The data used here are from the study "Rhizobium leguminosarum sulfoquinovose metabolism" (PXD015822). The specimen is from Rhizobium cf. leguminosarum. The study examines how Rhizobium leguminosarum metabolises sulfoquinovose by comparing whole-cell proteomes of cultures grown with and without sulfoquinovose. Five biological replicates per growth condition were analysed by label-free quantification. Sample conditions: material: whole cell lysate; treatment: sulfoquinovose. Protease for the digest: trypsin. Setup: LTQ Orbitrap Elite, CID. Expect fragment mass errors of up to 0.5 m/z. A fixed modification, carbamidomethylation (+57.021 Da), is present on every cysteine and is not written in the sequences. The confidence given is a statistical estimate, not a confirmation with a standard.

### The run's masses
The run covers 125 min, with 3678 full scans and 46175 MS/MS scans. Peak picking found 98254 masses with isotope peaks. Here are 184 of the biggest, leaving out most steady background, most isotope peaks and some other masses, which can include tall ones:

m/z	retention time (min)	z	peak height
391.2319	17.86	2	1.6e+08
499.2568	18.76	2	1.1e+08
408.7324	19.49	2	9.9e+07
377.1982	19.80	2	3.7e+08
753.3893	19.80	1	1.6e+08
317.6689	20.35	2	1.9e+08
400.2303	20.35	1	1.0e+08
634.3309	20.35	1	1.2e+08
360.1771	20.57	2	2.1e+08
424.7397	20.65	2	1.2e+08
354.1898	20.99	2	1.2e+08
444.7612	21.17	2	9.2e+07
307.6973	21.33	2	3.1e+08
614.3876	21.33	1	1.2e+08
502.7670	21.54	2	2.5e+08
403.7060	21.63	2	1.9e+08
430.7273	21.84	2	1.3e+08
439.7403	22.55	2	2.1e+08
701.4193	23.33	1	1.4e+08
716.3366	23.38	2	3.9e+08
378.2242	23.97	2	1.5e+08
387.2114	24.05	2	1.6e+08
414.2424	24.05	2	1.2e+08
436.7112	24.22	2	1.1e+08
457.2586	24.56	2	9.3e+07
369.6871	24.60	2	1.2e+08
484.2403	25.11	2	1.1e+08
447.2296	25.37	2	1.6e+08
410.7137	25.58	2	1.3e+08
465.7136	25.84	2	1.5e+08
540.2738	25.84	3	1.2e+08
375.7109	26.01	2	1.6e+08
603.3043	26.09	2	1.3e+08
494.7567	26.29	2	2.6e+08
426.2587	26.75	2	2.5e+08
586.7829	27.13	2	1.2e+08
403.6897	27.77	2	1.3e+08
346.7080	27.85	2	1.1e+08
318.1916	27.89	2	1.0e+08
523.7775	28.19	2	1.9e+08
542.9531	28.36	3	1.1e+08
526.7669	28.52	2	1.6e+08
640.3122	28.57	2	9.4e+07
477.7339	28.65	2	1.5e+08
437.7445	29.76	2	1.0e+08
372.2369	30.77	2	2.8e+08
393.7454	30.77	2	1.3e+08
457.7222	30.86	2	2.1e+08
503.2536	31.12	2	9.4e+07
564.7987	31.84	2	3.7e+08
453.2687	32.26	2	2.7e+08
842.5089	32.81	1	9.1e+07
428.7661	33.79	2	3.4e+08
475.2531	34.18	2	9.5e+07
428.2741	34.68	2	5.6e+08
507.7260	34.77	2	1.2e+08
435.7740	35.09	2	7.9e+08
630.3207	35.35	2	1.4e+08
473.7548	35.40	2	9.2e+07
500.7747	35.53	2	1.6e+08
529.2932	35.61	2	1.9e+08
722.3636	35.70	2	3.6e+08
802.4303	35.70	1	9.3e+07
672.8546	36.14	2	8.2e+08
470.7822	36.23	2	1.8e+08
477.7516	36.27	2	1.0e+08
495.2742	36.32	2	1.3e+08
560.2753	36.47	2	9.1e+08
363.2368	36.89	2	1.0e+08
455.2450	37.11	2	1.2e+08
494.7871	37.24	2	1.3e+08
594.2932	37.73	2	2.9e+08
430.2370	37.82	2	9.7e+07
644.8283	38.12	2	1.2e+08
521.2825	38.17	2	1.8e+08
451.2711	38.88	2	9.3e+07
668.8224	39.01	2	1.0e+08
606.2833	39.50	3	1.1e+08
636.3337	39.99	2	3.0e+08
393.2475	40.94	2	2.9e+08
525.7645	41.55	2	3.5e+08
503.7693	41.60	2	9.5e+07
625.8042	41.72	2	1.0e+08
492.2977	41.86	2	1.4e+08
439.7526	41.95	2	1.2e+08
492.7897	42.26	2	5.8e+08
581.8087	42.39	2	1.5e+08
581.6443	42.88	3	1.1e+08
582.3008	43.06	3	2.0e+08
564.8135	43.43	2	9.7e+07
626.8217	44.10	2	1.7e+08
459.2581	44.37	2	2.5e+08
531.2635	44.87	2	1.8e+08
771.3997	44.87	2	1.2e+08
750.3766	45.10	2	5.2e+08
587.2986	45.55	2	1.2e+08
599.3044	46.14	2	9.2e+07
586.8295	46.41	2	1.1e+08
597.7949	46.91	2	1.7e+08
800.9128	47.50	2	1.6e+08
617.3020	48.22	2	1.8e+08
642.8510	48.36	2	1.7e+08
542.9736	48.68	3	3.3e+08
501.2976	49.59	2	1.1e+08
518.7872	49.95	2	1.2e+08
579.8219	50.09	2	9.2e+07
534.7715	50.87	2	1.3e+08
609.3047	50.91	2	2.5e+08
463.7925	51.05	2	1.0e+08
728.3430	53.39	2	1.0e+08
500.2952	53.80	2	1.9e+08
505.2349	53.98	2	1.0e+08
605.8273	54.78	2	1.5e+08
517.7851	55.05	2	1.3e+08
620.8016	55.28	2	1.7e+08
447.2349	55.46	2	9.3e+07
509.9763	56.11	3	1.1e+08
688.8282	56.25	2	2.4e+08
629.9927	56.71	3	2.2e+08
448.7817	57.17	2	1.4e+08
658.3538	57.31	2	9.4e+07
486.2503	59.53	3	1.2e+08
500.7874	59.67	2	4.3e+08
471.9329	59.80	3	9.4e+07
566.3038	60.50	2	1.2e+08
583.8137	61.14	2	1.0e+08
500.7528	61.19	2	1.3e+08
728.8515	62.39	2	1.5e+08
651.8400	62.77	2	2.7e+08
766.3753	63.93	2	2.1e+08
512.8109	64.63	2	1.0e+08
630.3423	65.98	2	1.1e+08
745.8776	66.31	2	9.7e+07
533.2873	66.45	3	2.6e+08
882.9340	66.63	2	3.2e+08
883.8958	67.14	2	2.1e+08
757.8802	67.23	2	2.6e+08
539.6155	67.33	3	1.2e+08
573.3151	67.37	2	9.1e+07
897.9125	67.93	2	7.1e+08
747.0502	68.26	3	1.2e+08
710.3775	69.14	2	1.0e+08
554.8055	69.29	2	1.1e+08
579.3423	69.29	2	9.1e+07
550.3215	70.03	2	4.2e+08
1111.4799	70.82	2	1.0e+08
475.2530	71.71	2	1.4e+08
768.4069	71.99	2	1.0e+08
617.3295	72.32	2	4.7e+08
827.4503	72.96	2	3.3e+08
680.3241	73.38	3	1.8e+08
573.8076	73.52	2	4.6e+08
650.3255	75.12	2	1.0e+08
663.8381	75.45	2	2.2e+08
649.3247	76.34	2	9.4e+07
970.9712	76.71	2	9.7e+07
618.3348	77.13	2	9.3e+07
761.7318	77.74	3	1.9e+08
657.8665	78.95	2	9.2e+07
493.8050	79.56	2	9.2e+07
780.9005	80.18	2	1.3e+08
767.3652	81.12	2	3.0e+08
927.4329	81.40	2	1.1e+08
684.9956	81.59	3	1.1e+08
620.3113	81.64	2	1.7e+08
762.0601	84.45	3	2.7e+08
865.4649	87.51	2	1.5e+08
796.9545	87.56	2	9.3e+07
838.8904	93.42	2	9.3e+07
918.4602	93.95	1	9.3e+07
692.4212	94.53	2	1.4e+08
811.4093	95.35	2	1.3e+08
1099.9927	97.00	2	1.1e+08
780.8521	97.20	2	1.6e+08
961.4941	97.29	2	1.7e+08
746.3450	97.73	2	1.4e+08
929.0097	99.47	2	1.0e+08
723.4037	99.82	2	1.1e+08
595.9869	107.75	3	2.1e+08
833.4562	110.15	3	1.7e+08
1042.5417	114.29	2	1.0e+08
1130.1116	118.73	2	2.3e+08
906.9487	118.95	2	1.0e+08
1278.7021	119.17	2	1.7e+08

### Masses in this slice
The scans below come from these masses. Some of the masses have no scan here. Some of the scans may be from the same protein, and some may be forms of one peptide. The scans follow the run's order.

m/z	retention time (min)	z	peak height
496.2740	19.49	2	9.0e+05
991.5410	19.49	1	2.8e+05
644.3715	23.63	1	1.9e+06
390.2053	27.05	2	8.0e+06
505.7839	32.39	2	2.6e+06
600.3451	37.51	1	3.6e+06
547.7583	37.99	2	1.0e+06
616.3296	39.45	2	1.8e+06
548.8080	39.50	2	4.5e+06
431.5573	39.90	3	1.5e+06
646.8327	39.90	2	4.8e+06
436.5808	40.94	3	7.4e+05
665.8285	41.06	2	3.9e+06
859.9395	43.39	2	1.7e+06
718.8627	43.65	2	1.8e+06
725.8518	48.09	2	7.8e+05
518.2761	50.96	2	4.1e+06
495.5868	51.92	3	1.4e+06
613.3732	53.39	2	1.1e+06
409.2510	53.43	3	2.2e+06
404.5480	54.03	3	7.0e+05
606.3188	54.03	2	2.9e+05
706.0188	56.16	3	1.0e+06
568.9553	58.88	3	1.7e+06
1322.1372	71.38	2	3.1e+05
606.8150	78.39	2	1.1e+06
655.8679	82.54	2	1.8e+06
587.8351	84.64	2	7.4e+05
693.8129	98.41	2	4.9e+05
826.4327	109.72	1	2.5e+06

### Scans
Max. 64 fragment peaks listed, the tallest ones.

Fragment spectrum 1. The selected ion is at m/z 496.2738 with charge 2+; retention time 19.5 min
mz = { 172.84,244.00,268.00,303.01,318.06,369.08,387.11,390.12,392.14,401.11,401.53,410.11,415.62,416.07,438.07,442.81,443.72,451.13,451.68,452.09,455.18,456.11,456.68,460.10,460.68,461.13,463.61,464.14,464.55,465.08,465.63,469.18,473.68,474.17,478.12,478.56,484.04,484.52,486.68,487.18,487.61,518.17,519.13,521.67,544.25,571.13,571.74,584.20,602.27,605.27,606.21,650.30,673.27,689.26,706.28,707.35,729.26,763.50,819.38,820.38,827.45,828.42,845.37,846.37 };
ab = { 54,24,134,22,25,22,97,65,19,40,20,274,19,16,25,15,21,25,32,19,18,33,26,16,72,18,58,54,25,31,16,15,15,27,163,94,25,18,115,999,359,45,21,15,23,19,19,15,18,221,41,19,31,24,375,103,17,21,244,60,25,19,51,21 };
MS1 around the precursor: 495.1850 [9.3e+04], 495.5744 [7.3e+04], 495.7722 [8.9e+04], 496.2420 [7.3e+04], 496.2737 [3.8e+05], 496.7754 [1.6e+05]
Ranked matches: {"ATLTSQSGVK": 0.99}
Fragment matches:
ion	m/z
y4	390.12
y5	518.17
y6	605.27
y7	706.28
y8	819.38
y8++	410.11
y9++	460.68
b4	387.11
b5	474.17
b6	602.27
b9	845.37
b3-H2O	268.00
b4-H2O	369.08
b5-H2O	456.11
parent-H2O++	487.18
y5 isotope	519.13
y6 isotope	606.21
y7 isotope	707.35
y8 isotope	820.38
b9 isotope	846.37

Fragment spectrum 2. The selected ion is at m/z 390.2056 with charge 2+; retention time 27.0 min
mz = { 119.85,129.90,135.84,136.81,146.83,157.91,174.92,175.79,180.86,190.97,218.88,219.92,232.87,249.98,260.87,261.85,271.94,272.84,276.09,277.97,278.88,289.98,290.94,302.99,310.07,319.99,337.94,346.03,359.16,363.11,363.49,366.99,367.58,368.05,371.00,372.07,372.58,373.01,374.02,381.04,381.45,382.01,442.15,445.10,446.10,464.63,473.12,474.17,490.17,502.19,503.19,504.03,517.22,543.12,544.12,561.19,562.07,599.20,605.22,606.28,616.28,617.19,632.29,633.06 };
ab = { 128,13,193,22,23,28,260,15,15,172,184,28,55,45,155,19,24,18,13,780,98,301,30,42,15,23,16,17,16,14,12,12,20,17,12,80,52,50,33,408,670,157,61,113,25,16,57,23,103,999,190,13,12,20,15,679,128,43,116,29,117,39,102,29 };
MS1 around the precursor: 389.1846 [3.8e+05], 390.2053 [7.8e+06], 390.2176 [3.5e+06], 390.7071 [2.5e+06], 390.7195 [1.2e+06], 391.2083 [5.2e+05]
Ranked matches: {"FAASIDR": 0.65}
Fragment matches:
ion	m/z
y1	174.92
y5	561.19
y6	632.29
b2	218.88
b6	605.22
y1-NH3	157.91
a2	190.97
y2 or b3	289.98
y4 or b5	490.17
parent-H2O++	381.45
y5 isotope	562.07
b6 isotope	606.28

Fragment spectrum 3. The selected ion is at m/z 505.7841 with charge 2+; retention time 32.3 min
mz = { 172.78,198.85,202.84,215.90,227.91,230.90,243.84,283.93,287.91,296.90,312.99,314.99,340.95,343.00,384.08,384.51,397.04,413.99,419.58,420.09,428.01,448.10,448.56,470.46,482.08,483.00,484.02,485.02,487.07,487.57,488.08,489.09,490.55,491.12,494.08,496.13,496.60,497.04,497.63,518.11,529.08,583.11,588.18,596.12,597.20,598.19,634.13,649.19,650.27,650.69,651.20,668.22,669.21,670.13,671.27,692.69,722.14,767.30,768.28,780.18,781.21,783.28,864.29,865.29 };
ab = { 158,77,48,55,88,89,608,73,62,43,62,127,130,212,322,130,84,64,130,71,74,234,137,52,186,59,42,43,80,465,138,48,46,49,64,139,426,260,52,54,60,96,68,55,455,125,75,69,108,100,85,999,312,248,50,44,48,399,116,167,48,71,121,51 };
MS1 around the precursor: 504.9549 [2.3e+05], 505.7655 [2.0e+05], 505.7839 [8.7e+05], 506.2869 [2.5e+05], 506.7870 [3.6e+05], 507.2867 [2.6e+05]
Ranked matches: {"DGAIASLVHK": 0.65}
Fragment matches:
ion	m/z
y2	283.93
y4	496.13
y5	583.11
y7	767.30
y7++	384.08
y8++	419.58
y9++	448.10
b2	172.78
b3	243.84
b5	428.01
b9	864.29
a3	215.90
a6	487.07
parent-H2O++	496.60
y7 isotope	768.28
b9 isotope	865.29

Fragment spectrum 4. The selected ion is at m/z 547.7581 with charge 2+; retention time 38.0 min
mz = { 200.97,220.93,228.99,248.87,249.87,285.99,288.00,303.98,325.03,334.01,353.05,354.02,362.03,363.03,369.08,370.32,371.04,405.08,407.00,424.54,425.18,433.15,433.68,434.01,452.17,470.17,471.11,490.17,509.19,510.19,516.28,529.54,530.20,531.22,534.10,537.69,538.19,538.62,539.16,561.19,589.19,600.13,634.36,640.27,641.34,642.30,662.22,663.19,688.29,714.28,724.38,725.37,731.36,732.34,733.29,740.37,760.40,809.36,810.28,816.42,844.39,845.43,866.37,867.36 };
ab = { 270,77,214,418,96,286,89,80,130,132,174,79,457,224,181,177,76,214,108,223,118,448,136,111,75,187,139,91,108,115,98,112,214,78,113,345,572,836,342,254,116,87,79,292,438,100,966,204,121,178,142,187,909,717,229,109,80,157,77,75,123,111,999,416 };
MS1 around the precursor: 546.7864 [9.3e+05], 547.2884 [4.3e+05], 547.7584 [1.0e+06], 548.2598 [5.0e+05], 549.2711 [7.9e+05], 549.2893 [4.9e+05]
Ranked matches: {"DLGFTQEER": 0.99}
Fragment matches:
ion	m/z
y2	303.98
y4	561.19
y5	662.22
y6	809.36
y7	866.37
y7++	433.68
y8++	490.17
b2	228.99
b3	285.99
b5	534.10
a2	200.97
a6	634.36
y3 or b4	433.15
parent-H2O++	538.62
y5 isotope	663.19
y6 isotope	810.28
y7 isotope	867.36

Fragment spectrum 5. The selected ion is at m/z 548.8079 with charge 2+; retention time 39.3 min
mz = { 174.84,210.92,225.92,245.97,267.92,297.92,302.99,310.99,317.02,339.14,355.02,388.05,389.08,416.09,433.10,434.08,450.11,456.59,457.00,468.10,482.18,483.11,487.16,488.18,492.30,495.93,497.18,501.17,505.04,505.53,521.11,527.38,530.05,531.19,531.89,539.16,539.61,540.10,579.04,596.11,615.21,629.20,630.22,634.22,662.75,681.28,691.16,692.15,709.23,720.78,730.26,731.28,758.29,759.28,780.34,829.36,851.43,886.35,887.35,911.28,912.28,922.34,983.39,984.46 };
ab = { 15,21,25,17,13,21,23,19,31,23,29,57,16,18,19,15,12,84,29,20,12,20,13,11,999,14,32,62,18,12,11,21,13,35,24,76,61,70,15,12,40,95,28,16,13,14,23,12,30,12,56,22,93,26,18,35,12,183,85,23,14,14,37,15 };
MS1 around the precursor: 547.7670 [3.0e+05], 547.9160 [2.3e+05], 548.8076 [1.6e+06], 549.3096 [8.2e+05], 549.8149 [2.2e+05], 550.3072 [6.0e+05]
Ranked matches: {"LPGAEQLAAAR": 0.50, "LPGAEQIAAAR": 0.50}
Leucine and isoleucine cannot be told apart here.
Fragment matches for the first candidate:
ion	m/z
y3	317.02
y4	388.05
y5	501.17
y6	629.20
y7	758.29
y8	829.36
y9	886.35
y10	983.39
y10++	492.30
b2	210.92
b4	339.14
b5	468.10
b7	709.23
b7-H2O	691.16
y4 isotope	389.08
y6 isotope	630.22
y7 isotope	759.28
y9 isotope	887.35
y10 isotope	984.46

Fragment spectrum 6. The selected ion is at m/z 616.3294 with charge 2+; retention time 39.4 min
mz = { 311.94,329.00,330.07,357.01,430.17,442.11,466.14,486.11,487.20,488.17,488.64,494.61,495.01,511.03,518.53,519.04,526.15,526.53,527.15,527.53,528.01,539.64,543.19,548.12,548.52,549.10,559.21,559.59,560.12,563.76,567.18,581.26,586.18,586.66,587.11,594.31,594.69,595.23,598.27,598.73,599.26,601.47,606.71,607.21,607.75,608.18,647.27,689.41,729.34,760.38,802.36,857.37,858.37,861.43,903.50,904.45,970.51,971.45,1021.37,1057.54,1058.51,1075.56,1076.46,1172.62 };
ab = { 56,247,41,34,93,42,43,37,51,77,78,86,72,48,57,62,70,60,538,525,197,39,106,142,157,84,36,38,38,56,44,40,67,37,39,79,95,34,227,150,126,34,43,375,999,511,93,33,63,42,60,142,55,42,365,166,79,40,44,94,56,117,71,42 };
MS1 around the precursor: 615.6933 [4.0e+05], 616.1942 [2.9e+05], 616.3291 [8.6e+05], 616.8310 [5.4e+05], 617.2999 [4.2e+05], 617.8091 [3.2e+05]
Ranked matches: {"RGDTLWQISR": 0.99}
Fragment matches:
ion	m/z
y5	689.41
y6	802.36
y7	903.50
y9	1075.56
b3	329.00
b4	430.17
b5	543.19
b6	729.34
b7	857.37
b8	970.51
b9	1057.54
b5-NH3	526.15
parent-H2O++	607.21
parent-NH3++	608.18
b7 isotope	858.37
y7 isotope	904.45
b8 isotope	971.45
y9 isotope	1076.46

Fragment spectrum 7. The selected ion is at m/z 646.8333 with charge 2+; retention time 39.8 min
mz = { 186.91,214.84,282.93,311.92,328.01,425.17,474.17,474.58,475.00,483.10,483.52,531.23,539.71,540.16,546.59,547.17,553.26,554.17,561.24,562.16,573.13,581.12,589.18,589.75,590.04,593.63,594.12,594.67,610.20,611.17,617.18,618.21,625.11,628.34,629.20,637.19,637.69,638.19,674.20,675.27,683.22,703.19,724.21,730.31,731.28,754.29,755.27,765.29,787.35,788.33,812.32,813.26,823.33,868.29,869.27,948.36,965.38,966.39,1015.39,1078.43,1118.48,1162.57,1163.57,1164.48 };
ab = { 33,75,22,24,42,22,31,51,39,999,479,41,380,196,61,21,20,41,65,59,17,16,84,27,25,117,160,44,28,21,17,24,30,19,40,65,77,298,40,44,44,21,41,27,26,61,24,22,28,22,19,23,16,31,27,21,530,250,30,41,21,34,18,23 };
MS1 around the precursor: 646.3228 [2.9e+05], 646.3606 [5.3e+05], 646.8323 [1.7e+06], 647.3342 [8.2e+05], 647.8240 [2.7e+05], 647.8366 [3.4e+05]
Ranked matches: {"DVLPNAEELHR": 0.99}
Fragment matches:
ion	m/z
y2	311.92
y4	554.17
y5	683.22
y6	754.29
y8	965.38
y8++	483.10
y9	1078.43
y9++	539.71
y10++	589.18
b2	214.84
b3	328.01
b6	610.20
b10	1118.48
y8-NH3	948.36
a2	186.91
parent-H2O++	637.69
y6 isotope	755.27
y8 isotope	966.39

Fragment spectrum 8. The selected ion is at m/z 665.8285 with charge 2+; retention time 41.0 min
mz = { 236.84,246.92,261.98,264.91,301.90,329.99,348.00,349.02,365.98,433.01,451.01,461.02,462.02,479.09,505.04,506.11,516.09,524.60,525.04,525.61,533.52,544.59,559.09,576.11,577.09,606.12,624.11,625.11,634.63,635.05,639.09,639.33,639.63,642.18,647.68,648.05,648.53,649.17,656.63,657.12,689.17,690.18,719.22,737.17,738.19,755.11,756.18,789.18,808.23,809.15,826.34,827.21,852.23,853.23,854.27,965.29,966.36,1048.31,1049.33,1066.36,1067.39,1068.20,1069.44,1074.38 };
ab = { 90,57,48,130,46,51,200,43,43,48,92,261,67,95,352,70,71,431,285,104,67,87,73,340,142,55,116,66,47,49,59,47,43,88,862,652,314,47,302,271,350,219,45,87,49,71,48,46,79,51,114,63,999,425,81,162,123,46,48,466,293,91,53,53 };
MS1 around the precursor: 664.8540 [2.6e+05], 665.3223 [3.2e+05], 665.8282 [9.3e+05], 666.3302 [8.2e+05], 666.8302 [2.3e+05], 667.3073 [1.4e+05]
Ranked matches: {"YTTIYIANEDK": 0.99}
Fragment matches:
ion	m/z
y2	261.98
y4	505.04
y5	576.11
y6	689.17
y7	852.23
y8	965.29
y9	1066.36
b2	264.91
b3	365.98
b4	479.09
b5	642.18
b6	755.11
b7	826.34
y5-NH3	559.09
y9-H2O	1048.31
y9-NH3	1049.33
b2-H2O	246.92
b3-H2O	348.00
b4-H2O	461.02
b5-H2O	624.11
b6-H2O	737.17
b7-H2O	808.23
a2	236.84
a4	451.01
parent-H2O++	656.63
y4 isotope	506.11
y5 isotope	577.09
b6-H2O isotope	738.19
b7-H2O isotope	809.15
b7 isotope	827.21
y7 isotope	853.23
y8 isotope	966.36
y9 isotope	1067.39

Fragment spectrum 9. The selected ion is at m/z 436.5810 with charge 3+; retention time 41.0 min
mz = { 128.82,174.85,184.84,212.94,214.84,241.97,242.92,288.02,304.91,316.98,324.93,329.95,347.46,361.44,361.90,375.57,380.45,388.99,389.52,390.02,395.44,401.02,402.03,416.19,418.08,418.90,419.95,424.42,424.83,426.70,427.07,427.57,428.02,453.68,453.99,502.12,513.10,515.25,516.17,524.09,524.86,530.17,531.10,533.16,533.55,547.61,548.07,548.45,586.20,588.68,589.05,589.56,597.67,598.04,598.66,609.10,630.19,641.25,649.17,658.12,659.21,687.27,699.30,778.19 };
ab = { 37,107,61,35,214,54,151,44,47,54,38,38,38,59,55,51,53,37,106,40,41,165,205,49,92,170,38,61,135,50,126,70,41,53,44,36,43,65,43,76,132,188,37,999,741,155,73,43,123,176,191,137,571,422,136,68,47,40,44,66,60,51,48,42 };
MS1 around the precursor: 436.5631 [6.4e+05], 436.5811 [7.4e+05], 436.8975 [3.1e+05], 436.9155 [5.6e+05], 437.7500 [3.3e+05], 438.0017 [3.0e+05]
Ranked matches: {"LENDHLAVVIGK": 0.80}
Fragment matches:
ion	m/z
y4	416.19
y5	515.25
y6	586.20
y8++	418.90
y10++	533.16
y11++	597.67
b2	242.92
y11-H2O++	589.05

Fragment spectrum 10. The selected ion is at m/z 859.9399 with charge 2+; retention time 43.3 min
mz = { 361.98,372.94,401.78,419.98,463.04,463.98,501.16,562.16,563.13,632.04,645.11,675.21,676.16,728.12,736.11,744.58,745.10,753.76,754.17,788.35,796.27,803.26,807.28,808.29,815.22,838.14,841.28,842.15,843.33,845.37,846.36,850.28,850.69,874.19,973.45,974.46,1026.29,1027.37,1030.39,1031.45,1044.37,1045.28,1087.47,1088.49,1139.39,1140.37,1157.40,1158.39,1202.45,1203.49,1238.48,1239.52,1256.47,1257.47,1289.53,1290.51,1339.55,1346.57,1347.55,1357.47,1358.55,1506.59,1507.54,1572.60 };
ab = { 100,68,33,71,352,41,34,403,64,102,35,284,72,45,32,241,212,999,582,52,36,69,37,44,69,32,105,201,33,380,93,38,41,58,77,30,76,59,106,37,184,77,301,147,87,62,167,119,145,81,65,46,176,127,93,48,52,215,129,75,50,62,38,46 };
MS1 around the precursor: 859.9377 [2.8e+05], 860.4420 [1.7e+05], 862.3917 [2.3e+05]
Ranked matches: {"LVCGSDGGQGLIVTSQK": 0.99}
Fragment matches:
ion	m/z
y3	361.98
y4	463.04
y5	562.16
y6	675.21
y7	788.35
y8	845.37
y9	973.45
y10	1030.39
y11	1087.47
y12	1202.45
y13	1289.53
y13++	645.11
y14	1346.57
y15	1506.59
y15++	753.76
y16++	803.26
b3	372.94
b6	632.04
b9	874.19
b11	1044.37
b12	1157.40
b13	1256.47
b14	1357.47
b16	1572.60
b8-H2O	728.12
b11-H2O	1026.29
b12-H2O	1139.39
b13-H2O	1238.48
b14-H2O	1339.55
parent-H2O++	850.69
y4 isotope	463.98
y5 isotope	563.13
y6 isotope	676.16
y8 isotope	846.36
y9 isotope	974.46
y10 isotope	1031.45
b11 isotope	1045.28
y11 isotope	1088.49
b12 isotope	1158.39
y12 isotope	1203.49
b13 isotope	1257.47
y13 isotope	1290.51
y14 isotope	1347.55
b14 isotope	1358.55
y15 isotope	1507.54

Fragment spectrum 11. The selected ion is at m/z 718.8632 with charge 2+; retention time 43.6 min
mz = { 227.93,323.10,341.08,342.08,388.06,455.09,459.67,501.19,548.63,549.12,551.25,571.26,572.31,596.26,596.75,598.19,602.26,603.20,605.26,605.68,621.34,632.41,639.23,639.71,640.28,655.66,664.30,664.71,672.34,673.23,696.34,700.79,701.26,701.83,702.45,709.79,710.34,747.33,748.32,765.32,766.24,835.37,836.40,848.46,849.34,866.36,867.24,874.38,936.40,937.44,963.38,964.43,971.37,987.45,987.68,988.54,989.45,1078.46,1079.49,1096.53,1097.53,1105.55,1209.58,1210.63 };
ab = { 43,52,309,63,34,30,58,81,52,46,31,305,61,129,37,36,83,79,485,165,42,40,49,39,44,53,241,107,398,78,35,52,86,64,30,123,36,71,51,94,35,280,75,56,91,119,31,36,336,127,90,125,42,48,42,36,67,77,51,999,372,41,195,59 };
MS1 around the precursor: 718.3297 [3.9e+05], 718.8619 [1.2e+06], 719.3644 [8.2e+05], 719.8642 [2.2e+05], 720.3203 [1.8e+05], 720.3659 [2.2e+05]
Ranked matches: {"NLICTYTPAAGGAK": 0.99}
Fragment matches:
ion	m/z
y7	571.26
y8	672.34
y9	835.37
y10	936.40
y11	1096.53
y12	1209.58
y12++	605.26
b3	341.08
b4	501.19
b5	602.26
b6	765.32
b7	866.36
b8	963.38
b10	1105.55
y11-H2O	1078.46
y12-H2O++	596.26
b3-H2O	323.10
b6-H2O	747.33
b7-H2O	848.46
b7-NH3	849.34
parent-H2O++	709.79
y7 isotope	572.31
y8 isotope	673.23
b6 isotope	766.24
y9 isotope	836.40
b7 isotope	867.24
y10 isotope	937.44
y11 isotope	1097.53
y12 isotope	1210.63

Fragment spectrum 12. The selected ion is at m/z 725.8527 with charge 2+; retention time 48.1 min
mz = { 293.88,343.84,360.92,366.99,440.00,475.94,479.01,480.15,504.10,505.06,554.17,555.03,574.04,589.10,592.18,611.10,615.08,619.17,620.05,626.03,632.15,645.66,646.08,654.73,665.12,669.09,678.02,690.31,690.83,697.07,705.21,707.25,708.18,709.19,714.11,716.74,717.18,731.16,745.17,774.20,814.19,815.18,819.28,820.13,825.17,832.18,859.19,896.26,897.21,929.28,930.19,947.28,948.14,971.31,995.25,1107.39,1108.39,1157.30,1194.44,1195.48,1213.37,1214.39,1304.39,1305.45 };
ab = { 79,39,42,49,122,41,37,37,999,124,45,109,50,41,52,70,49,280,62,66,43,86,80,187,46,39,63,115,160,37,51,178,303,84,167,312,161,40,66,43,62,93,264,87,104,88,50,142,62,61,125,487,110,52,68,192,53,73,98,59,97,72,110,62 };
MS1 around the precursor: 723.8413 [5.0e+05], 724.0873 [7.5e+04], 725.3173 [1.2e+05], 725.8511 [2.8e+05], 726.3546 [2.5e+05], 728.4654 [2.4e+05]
Ranked matches: {"AANSCQVTDPLFK": 0.99}
Fragment matches:
ion	m/z
y2	293.88
y5	619.17
y7	819.28
y8	947.28
y9	1107.39
y9++	554.17
y10	1194.44
y11++	654.73
y12++	690.31
b6	632.15
b7	731.16
b8	832.18
b11	1157.30
b12	1304.39
y11-H2O++	645.66
b6-NH3	615.08
b7-NH3	714.11
b8-H2O	814.19
b8-NH3	815.18
b9-NH3	930.19
a5	475.94
y4 or b5	504.10
parent-H2O++	716.74
y5 isotope	620.05
y7 isotope	820.13
y8 isotope	948.14
y9 isotope	1108.39
y10 isotope	1195.48
b12 isotope	1305.45

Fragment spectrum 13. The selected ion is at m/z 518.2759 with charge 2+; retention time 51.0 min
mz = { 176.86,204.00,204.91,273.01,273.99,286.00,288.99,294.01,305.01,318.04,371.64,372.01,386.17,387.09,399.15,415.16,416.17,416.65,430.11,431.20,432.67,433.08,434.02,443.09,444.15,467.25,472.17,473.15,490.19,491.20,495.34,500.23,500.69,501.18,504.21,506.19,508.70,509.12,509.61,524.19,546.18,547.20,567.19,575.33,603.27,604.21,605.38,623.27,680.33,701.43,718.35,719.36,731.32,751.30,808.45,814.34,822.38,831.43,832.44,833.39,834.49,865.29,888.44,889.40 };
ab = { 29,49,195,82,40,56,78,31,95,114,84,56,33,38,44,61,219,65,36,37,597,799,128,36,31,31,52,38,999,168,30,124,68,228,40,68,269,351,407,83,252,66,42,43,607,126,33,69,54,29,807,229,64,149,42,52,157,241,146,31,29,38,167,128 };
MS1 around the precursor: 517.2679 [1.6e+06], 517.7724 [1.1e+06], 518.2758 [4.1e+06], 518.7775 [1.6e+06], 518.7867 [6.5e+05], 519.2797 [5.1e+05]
Ranked matches: {"FGLDIGQTGK": 0.65, "FGIDIGQTGK": 0.30}
Leucine and isoleucine cannot be told apart here.
Fragment matches for the first candidate:
ion	m/z
y2	204.00
y3	305.01
y5	490.19
y6	603.27
y7	718.35
y8	831.43
y9	888.44
b2	204.91
b3	318.04
b5	546.18
b7	731.32
b9	889.40
y5-H2O	472.17
y4-NH3 or y8++	416.17
y4 or b4	433.08
parent-H2O++	509.61
y5 isotope	491.20
b5 isotope	547.20
y6 isotope	604.21
y7 isotope	719.36

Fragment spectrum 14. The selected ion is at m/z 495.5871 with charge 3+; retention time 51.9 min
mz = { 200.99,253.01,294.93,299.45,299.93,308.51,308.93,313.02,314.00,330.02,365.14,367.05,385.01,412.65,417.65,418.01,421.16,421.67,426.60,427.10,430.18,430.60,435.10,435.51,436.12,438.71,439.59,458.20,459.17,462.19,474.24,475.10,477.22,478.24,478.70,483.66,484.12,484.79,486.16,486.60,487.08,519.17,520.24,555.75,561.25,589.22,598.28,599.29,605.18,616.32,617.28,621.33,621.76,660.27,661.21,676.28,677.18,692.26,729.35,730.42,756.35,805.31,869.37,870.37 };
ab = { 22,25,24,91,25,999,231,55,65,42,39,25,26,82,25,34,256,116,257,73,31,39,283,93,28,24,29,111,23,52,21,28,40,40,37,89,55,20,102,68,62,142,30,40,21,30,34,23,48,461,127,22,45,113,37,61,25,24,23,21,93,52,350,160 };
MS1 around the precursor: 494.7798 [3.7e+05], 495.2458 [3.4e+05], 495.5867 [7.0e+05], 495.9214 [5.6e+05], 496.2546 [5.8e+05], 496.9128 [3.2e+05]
Ranked matches: {"NEFHDILPGSSIR": 0.99}
Fragment matches:
ion	m/z
y4	462.19
y5	519.17
y6	616.32
y6++	308.51
y7	729.35
y8++	421.67
y11++	621.33
b6	756.35
b7	869.37
b7++	435.10
b8++	483.66
b10++	555.75
b7-H2O++ or b7-NH3++	426.60
y5 isotope	520.24
y6 isotope	617.28
b7 isotope	870.37

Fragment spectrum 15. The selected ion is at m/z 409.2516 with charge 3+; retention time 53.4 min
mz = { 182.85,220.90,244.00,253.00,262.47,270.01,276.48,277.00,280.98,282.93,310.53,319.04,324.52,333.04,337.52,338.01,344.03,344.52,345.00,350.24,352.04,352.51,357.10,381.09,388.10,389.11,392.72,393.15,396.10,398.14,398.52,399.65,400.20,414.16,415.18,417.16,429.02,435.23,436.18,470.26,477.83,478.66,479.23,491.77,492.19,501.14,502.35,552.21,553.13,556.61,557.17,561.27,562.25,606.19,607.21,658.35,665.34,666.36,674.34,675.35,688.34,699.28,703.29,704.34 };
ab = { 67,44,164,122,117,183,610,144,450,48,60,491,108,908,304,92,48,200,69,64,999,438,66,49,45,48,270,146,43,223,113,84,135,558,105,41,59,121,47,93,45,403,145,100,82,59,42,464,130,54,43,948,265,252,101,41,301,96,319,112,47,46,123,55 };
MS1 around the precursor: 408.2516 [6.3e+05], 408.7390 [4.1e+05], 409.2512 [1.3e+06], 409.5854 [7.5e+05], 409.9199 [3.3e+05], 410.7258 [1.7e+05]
Ranked matches: {"IRPGQIFGLPK": 0.99}
Fragment matches:
ion	m/z
y2	244.00
y3	357.10
y4	414.16
y5	561.27
y5++	280.98
y6	674.34
y6++	337.52
y9++	478.66
b2	270.01
b5	552.21
b5++	276.48
b6	665.34
b6++	333.04
b8++	435.23
b9++	491.77
y4 isotope	415.18
b5 isotope	553.13
y5 isotope	562.25
b6 isotope	666.36
y6 isotope	675.35

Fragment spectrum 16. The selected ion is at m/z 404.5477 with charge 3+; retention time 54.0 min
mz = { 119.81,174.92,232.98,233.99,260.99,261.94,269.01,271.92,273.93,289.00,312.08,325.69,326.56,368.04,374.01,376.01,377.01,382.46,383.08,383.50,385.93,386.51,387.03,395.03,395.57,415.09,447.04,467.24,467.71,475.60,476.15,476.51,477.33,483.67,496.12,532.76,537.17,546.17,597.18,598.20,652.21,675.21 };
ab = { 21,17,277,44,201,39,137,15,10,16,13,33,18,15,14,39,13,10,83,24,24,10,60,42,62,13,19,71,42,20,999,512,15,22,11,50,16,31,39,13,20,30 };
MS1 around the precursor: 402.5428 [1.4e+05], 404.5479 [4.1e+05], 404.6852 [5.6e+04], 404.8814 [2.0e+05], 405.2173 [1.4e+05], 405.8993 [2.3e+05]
Ranked matches: {"FIWLDGPAHR": 0.99}
Fragment matches:
ion	m/z
y3	383.08
y5	537.17
y5++	269.01
y6	652.21
y8++	476.15
y9++	532.76
b2	260.99
b5	675.21
y8-H2O++	467.24
a2	232.98

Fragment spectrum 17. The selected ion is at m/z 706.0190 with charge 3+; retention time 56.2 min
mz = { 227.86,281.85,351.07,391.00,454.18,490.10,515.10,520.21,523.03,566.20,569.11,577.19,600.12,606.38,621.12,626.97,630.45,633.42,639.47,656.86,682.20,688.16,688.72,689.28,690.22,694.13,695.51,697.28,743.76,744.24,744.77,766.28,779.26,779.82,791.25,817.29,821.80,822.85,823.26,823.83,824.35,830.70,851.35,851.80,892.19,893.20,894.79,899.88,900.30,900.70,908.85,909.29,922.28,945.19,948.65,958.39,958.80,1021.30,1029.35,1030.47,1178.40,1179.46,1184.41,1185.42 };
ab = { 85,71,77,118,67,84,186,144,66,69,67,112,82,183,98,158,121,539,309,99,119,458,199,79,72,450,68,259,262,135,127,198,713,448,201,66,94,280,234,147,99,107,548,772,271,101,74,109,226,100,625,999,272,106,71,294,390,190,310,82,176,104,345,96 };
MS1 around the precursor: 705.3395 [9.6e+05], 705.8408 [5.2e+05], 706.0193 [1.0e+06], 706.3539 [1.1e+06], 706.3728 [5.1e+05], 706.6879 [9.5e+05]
Ranked matches: {"EAVDGSANQLWVYPADKPR": 0.99}
Fragment matches:
ion	m/z
y4	515.10
y9++	566.20
y12++	743.76
y13++	779.26
y13+++	520.21
y14++	822.85
y15++	851.80
y16++	909.29
y17++	958.80
y17+++	639.47
b7	630.45
b14++	766.28
b5-H2O	454.18
b12-H2O++	626.97

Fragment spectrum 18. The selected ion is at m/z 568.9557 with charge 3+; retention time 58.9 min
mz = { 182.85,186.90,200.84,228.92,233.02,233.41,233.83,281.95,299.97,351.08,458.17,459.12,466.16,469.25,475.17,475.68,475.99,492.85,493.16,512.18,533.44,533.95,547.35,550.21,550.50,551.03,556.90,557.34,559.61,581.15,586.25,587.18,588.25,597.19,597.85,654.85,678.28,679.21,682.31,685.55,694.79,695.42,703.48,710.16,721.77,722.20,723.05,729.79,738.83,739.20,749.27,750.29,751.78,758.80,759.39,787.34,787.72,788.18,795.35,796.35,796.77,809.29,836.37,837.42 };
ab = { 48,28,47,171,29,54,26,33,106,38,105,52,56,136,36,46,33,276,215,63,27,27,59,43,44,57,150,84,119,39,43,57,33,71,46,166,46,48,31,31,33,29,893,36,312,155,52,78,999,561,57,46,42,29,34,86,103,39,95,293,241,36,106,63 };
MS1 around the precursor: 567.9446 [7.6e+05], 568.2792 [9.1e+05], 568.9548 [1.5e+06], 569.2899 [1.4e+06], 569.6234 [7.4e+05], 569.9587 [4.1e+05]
Ranked matches: {"LDAPDGITLVEDGPHR": 0.80, "LDAPDSIALVEDGPHR": 0.20}
More than one sequence is compatible with the scan.
Fragment matches for the first candidate:
ion	m/z
y4	466.16
y5	581.15
y6	710.16
y7	809.29
y11++	597.19
y12++	654.85
y13++	703.48
y13+++	469.25
y14++	738.83
y14+++	492.85
y15++	796.35
b2	228.92
b3	299.97
b7	682.31
y15-H2O++	787.34

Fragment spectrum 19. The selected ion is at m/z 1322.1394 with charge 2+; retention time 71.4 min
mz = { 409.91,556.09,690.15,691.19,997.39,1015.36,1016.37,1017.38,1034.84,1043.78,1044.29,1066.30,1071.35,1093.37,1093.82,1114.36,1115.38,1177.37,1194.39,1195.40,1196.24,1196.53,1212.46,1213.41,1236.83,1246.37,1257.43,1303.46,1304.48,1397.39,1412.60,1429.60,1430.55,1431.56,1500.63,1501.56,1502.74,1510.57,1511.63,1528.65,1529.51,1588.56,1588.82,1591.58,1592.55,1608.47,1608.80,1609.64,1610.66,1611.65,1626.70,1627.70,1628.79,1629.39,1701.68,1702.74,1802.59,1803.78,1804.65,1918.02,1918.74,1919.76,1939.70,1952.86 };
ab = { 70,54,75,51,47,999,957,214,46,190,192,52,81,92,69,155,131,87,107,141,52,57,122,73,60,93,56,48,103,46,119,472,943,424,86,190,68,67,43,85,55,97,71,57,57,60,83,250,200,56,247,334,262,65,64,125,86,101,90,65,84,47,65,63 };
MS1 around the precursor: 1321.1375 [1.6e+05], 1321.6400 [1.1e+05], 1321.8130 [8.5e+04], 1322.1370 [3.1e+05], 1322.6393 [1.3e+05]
Ranked matches: {"VAAQSVPADTN(deam)SAPSMVPLDEGELDK via the M+1 peak": 0.85}
Fragment matches:
ion	m/z
y6	690.15
y9	1015.36
y13	1429.60
y14	1500.63
y16	1702.74
y17	1803.78
y18	1918.74
y20++	1044.29
y21++	1093.37
b16	1528.65
b17	1627.70
b20	1952.86
y9-H2O	997.39
y13-NH3	1412.60
b13-H2O	1195.40
b16-H2O	1510.57
b17-H2O	1609.64
y10 or a12	1114.36
b13-H2O isotope	1196.24
b16 isotope	1529.51
b17 isotope	1628.79
y17 isotope	1804.65
y18 isotope	1919.76

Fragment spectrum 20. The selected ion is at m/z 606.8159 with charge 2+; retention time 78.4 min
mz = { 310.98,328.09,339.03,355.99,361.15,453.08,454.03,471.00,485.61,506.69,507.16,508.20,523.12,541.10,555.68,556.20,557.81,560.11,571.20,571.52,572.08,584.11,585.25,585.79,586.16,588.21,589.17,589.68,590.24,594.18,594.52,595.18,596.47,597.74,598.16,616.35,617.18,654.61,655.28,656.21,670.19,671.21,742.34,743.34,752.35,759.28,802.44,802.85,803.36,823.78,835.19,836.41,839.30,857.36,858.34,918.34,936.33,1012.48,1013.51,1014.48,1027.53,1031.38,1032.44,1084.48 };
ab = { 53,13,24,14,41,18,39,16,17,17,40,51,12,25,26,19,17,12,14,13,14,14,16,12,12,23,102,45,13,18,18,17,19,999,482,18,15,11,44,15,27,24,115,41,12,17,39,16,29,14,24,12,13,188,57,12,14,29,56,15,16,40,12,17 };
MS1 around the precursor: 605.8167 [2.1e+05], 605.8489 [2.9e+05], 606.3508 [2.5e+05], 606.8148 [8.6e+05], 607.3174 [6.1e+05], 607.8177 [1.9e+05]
Ranked matches: {"QGGIDSFFTIK": 0.99}
Fragment matches:
ion	m/z
y3	361.15
y4	508.20
y5	655.28
y6	742.34
y7	857.36
b4-NH3	339.03
b5-NH3	454.03
b6-NH3	541.10
b8-NH3	835.19
parent-H2O++	597.74
y5 isotope	656.21
y6 isotope	743.34
y7 isotope	858.34

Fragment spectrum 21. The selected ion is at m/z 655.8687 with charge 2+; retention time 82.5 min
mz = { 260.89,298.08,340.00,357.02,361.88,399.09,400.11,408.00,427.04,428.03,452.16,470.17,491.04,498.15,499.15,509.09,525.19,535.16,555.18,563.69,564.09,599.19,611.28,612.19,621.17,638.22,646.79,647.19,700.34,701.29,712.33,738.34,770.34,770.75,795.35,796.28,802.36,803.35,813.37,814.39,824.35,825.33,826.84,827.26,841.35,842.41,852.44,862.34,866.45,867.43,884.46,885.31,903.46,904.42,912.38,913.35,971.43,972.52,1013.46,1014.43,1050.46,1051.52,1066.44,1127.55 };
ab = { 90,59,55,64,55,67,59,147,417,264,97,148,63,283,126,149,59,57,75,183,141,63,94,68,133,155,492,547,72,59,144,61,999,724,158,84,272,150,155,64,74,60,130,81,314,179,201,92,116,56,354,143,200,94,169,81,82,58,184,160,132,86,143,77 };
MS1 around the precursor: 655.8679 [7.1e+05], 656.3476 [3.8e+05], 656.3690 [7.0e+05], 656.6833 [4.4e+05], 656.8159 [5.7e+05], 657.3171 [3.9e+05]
Ranked matches: {"ALITAETLASLAH": 0.50, "ALITAETIASLAH": 0.50}
Leucine and isoleucine cannot be told apart here.
Fragment matches for the first candidate:
ion	m/z
y3	340.00
y4	427.04
y5	498.15
y6	611.28
y7	712.33
y8	841.35
y9	912.38
y10	1013.46
y11++	563.69
b3	298.08
b4	399.09
b5	470.17
b6	599.19
b7	700.34
b8	813.37
b9	884.46
b10	971.43
b5-H2O	452.16
b8-H2O	795.35
b9-H2O	866.45
b11-H2O	1066.44
a12	1127.55
parent-H2O++	647.19
y5 isotope	499.15
b8-H2O isotope	796.28
b8 isotope	814.39
y8 isotope	842.41
b9 isotope	885.31
y9 isotope	913.35
b10 isotope	972.52

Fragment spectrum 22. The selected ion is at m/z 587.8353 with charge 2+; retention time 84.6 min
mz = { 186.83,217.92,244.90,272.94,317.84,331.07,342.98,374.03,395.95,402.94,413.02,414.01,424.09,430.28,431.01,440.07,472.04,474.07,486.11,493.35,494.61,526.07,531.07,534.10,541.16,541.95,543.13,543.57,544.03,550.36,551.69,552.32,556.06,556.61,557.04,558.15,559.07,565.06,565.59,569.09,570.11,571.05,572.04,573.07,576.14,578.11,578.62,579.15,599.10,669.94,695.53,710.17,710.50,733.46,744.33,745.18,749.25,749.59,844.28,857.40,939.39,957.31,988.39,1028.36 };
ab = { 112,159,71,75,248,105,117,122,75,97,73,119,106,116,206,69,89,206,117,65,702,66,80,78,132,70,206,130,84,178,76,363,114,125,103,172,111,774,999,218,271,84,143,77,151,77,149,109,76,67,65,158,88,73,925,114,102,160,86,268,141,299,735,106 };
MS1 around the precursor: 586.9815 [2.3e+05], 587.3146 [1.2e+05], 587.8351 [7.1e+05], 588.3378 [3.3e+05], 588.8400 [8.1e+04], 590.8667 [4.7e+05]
Ranked matches: {"SVMIWQVLAK": 0.99}
Fragment matches:
ion	m/z
y2	217.92
y3	331.07
y5	558.15
y6	744.33
y7	857.40
y8	988.39
y8++	494.61
b2	186.83
b3	317.84
b4	431.01
b7	844.28
b8	957.31
b9	1028.36
y5-NH3	541.16
b4-H2O	413.02
b5-H2O	599.10
b8-H2O	939.39
parent-H2O++	578.62

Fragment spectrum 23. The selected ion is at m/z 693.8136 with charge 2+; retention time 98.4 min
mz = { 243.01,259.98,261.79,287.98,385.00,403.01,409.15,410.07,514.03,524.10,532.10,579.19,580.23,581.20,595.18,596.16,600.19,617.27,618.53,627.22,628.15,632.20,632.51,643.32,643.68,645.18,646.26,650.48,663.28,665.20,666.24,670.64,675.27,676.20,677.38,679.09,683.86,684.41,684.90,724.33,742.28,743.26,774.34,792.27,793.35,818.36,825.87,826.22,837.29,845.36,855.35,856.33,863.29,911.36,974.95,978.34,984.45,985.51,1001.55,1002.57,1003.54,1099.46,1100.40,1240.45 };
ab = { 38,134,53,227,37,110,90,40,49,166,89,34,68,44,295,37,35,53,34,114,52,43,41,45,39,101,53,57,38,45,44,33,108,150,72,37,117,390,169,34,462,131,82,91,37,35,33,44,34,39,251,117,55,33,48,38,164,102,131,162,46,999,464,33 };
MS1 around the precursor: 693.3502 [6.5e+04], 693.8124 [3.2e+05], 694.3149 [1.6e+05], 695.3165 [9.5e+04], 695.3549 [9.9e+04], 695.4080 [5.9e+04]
Ranked matches: {"TWDELFADFDK": 0.99}
Fragment matches:
ion	m/z
y3	409.15
y4	524.10
y5	595.18
y6	742.28
y7	855.35
y8	984.45
y9	1099.46
y10++	643.32
b2	287.98
b3	403.01
b4	532.10
b5	645.18
b6	792.27
b7	863.29
b8	978.34
b10	1240.45
y6-H2O	724.33
y7-H2O	837.29
b3-H2O	385.00
b4-H2O	514.03
b5-H2O	627.22
b6-H2O	774.34
b7-H2O	845.36
a2	259.98
a5	617.27
parent-H2O++	684.41
y5 isotope	596.16
b5-H2O isotope	628.15
b5 isotope	646.26
y6 isotope	743.26
b6 isotope	793.35
y7 isotope	856.33
y8 isotope	985.51
y9 isotope	1100.40

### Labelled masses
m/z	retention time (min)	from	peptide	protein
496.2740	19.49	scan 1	ATLTSQSGVK	Alpha-mannosidase (A0A7Y2W5R6)
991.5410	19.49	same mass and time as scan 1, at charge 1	ATLTSQSGVK	Alpha-mannosidase (A0A7Y2W5R6)
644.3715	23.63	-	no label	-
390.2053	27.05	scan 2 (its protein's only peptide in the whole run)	FAASIDR (uncertain)	Cytochrome P450 (A0AAJ1EEU5), if the peptide is right (rests on one peptide)
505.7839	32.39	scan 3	DGAIASLVHK (uncertain)	a variant or close relative of Alpha-mannosidase (A0A7Y2W5R6), if the peptide is right
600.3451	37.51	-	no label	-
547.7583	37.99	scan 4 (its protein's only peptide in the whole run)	DLGFTQEER	Tryptophan 2-monooxygenase (A0A6P0BIR7) (rests on one peptide)
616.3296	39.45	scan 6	RGDTLWQISR	LysM peptidoglycan-binding domain-containing protein (A0A7Y2R2F7)
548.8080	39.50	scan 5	LPGAEQLAAAR (I or L uncertain)	LysM peptidoglycan-binding domain-containing protein (A0A7Y2R2F7)
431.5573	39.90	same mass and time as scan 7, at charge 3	DVLPNAEELHR	LysM peptidoglycan-binding domain-containing protein (A0A7Y2R2F7)
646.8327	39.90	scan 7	DVLPNAEELHR	LysM peptidoglycan-binding domain-containing protein (A0A7Y2R2F7)
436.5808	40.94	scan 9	LENDHLAVVIGK (uncertain)	a variant or close relative of Alpha-mannosidase (A0A7Y2W5R6), if the peptide is right
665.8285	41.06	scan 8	YTTIYIANEDK	LysM peptidoglycan-binding domain-containing protein (A0A7Y2R2F7)
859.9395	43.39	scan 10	LVCGSDGGQGLIVTSQK	DUF992 domain-containing protein (A0A179BHA9)
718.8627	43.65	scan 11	NLICTYTPAAGGAK	DUF992 domain-containing protein (A0A179BHA9)
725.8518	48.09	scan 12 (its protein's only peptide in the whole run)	AANSCQVTDPLFK	Sugar transporter (A0A444HIK2) (rests on one peptide)
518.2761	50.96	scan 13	FGLDIGQTGK (I or L uncertain)	DUF992 domain-containing protein (A0A179BHA9)
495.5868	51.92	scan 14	NEFHDILPGSSIR	Alpha-mannosidase (A0A7Y2W5R6)
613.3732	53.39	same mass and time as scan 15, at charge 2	IRPGQIFGLPK	LysM peptidoglycan-binding domain-containing protein (A0A7Y2R2F7)
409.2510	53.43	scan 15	IRPGQIFGLPK	LysM peptidoglycan-binding domain-containing protein (A0A7Y2R2F7)
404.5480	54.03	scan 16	FIWLDGPAHR	Alpha-mannosidase (A0A7Y2W5R6)
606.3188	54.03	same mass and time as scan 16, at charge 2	FIWLDGPAHR	Alpha-mannosidase (A0A7Y2W5R6)
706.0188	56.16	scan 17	EAVDGSANQLWVYPADKPR	Alpha-mannosidase (A0A7Y2W5R6)
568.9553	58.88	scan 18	LDAPDGITLVEDGPHR (uncertain)	Alpha-mannosidase (A0A7Y2W5R6), if the peptide is right
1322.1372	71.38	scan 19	VAAQSVPADTN(deam)SAPSMVPLDEGELDK via the M+1 peak	LysM peptidoglycan-binding domain-containing protein (A0A7Y2R2F7)
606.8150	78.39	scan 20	QGGIDSFFTIK	Alpha-mannosidase (A0A7Y2W5R6)
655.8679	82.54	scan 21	ALITAETLASLAH (I or L uncertain)	Alpha-mannosidase (A0A7Y2W5R6)
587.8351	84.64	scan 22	SVMIWQVLAK	DUF992 domain-containing protein (A0A179BHA9)
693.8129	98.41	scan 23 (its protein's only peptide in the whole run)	TWDELFADFDK	Probable sugar-binding periplasmic protein (A0A6N9ZRC1) (rests on one peptide)
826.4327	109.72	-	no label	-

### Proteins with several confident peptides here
- Scans 1, 14, 16, 17, 20 and 21: 6 peptides of Alpha-mannosidase (HLI17_14860, A0A7Y2W5R6, Rhizobium laguerreae). These scans cover residues 136-145, 380-390, 519-528, 537-549, 569-581 and 702-720 of its 1008 residues. Scans 3, 9 and 18 may belong here too.
- Scans 5, 6, 7, 8, 15 and 19: 6 peptides of LysM peptidoglycan-binding domain-containing protein (HLI17_06355, A0A7Y2R2F7, Rhizobium laguerreae). These scans cover residues 450-475, 496-506, 609-618, 627-637 and 644-665 of its 673 residues.
- Scans 10, 11, 13 and 22: 4 peptides of DUF992 domain-containing protein (A4U53_05005, A0A179BHA9, Rhizobium leguminosarum). These scans cover residues 32-62 and 72-91 of its 160 residues.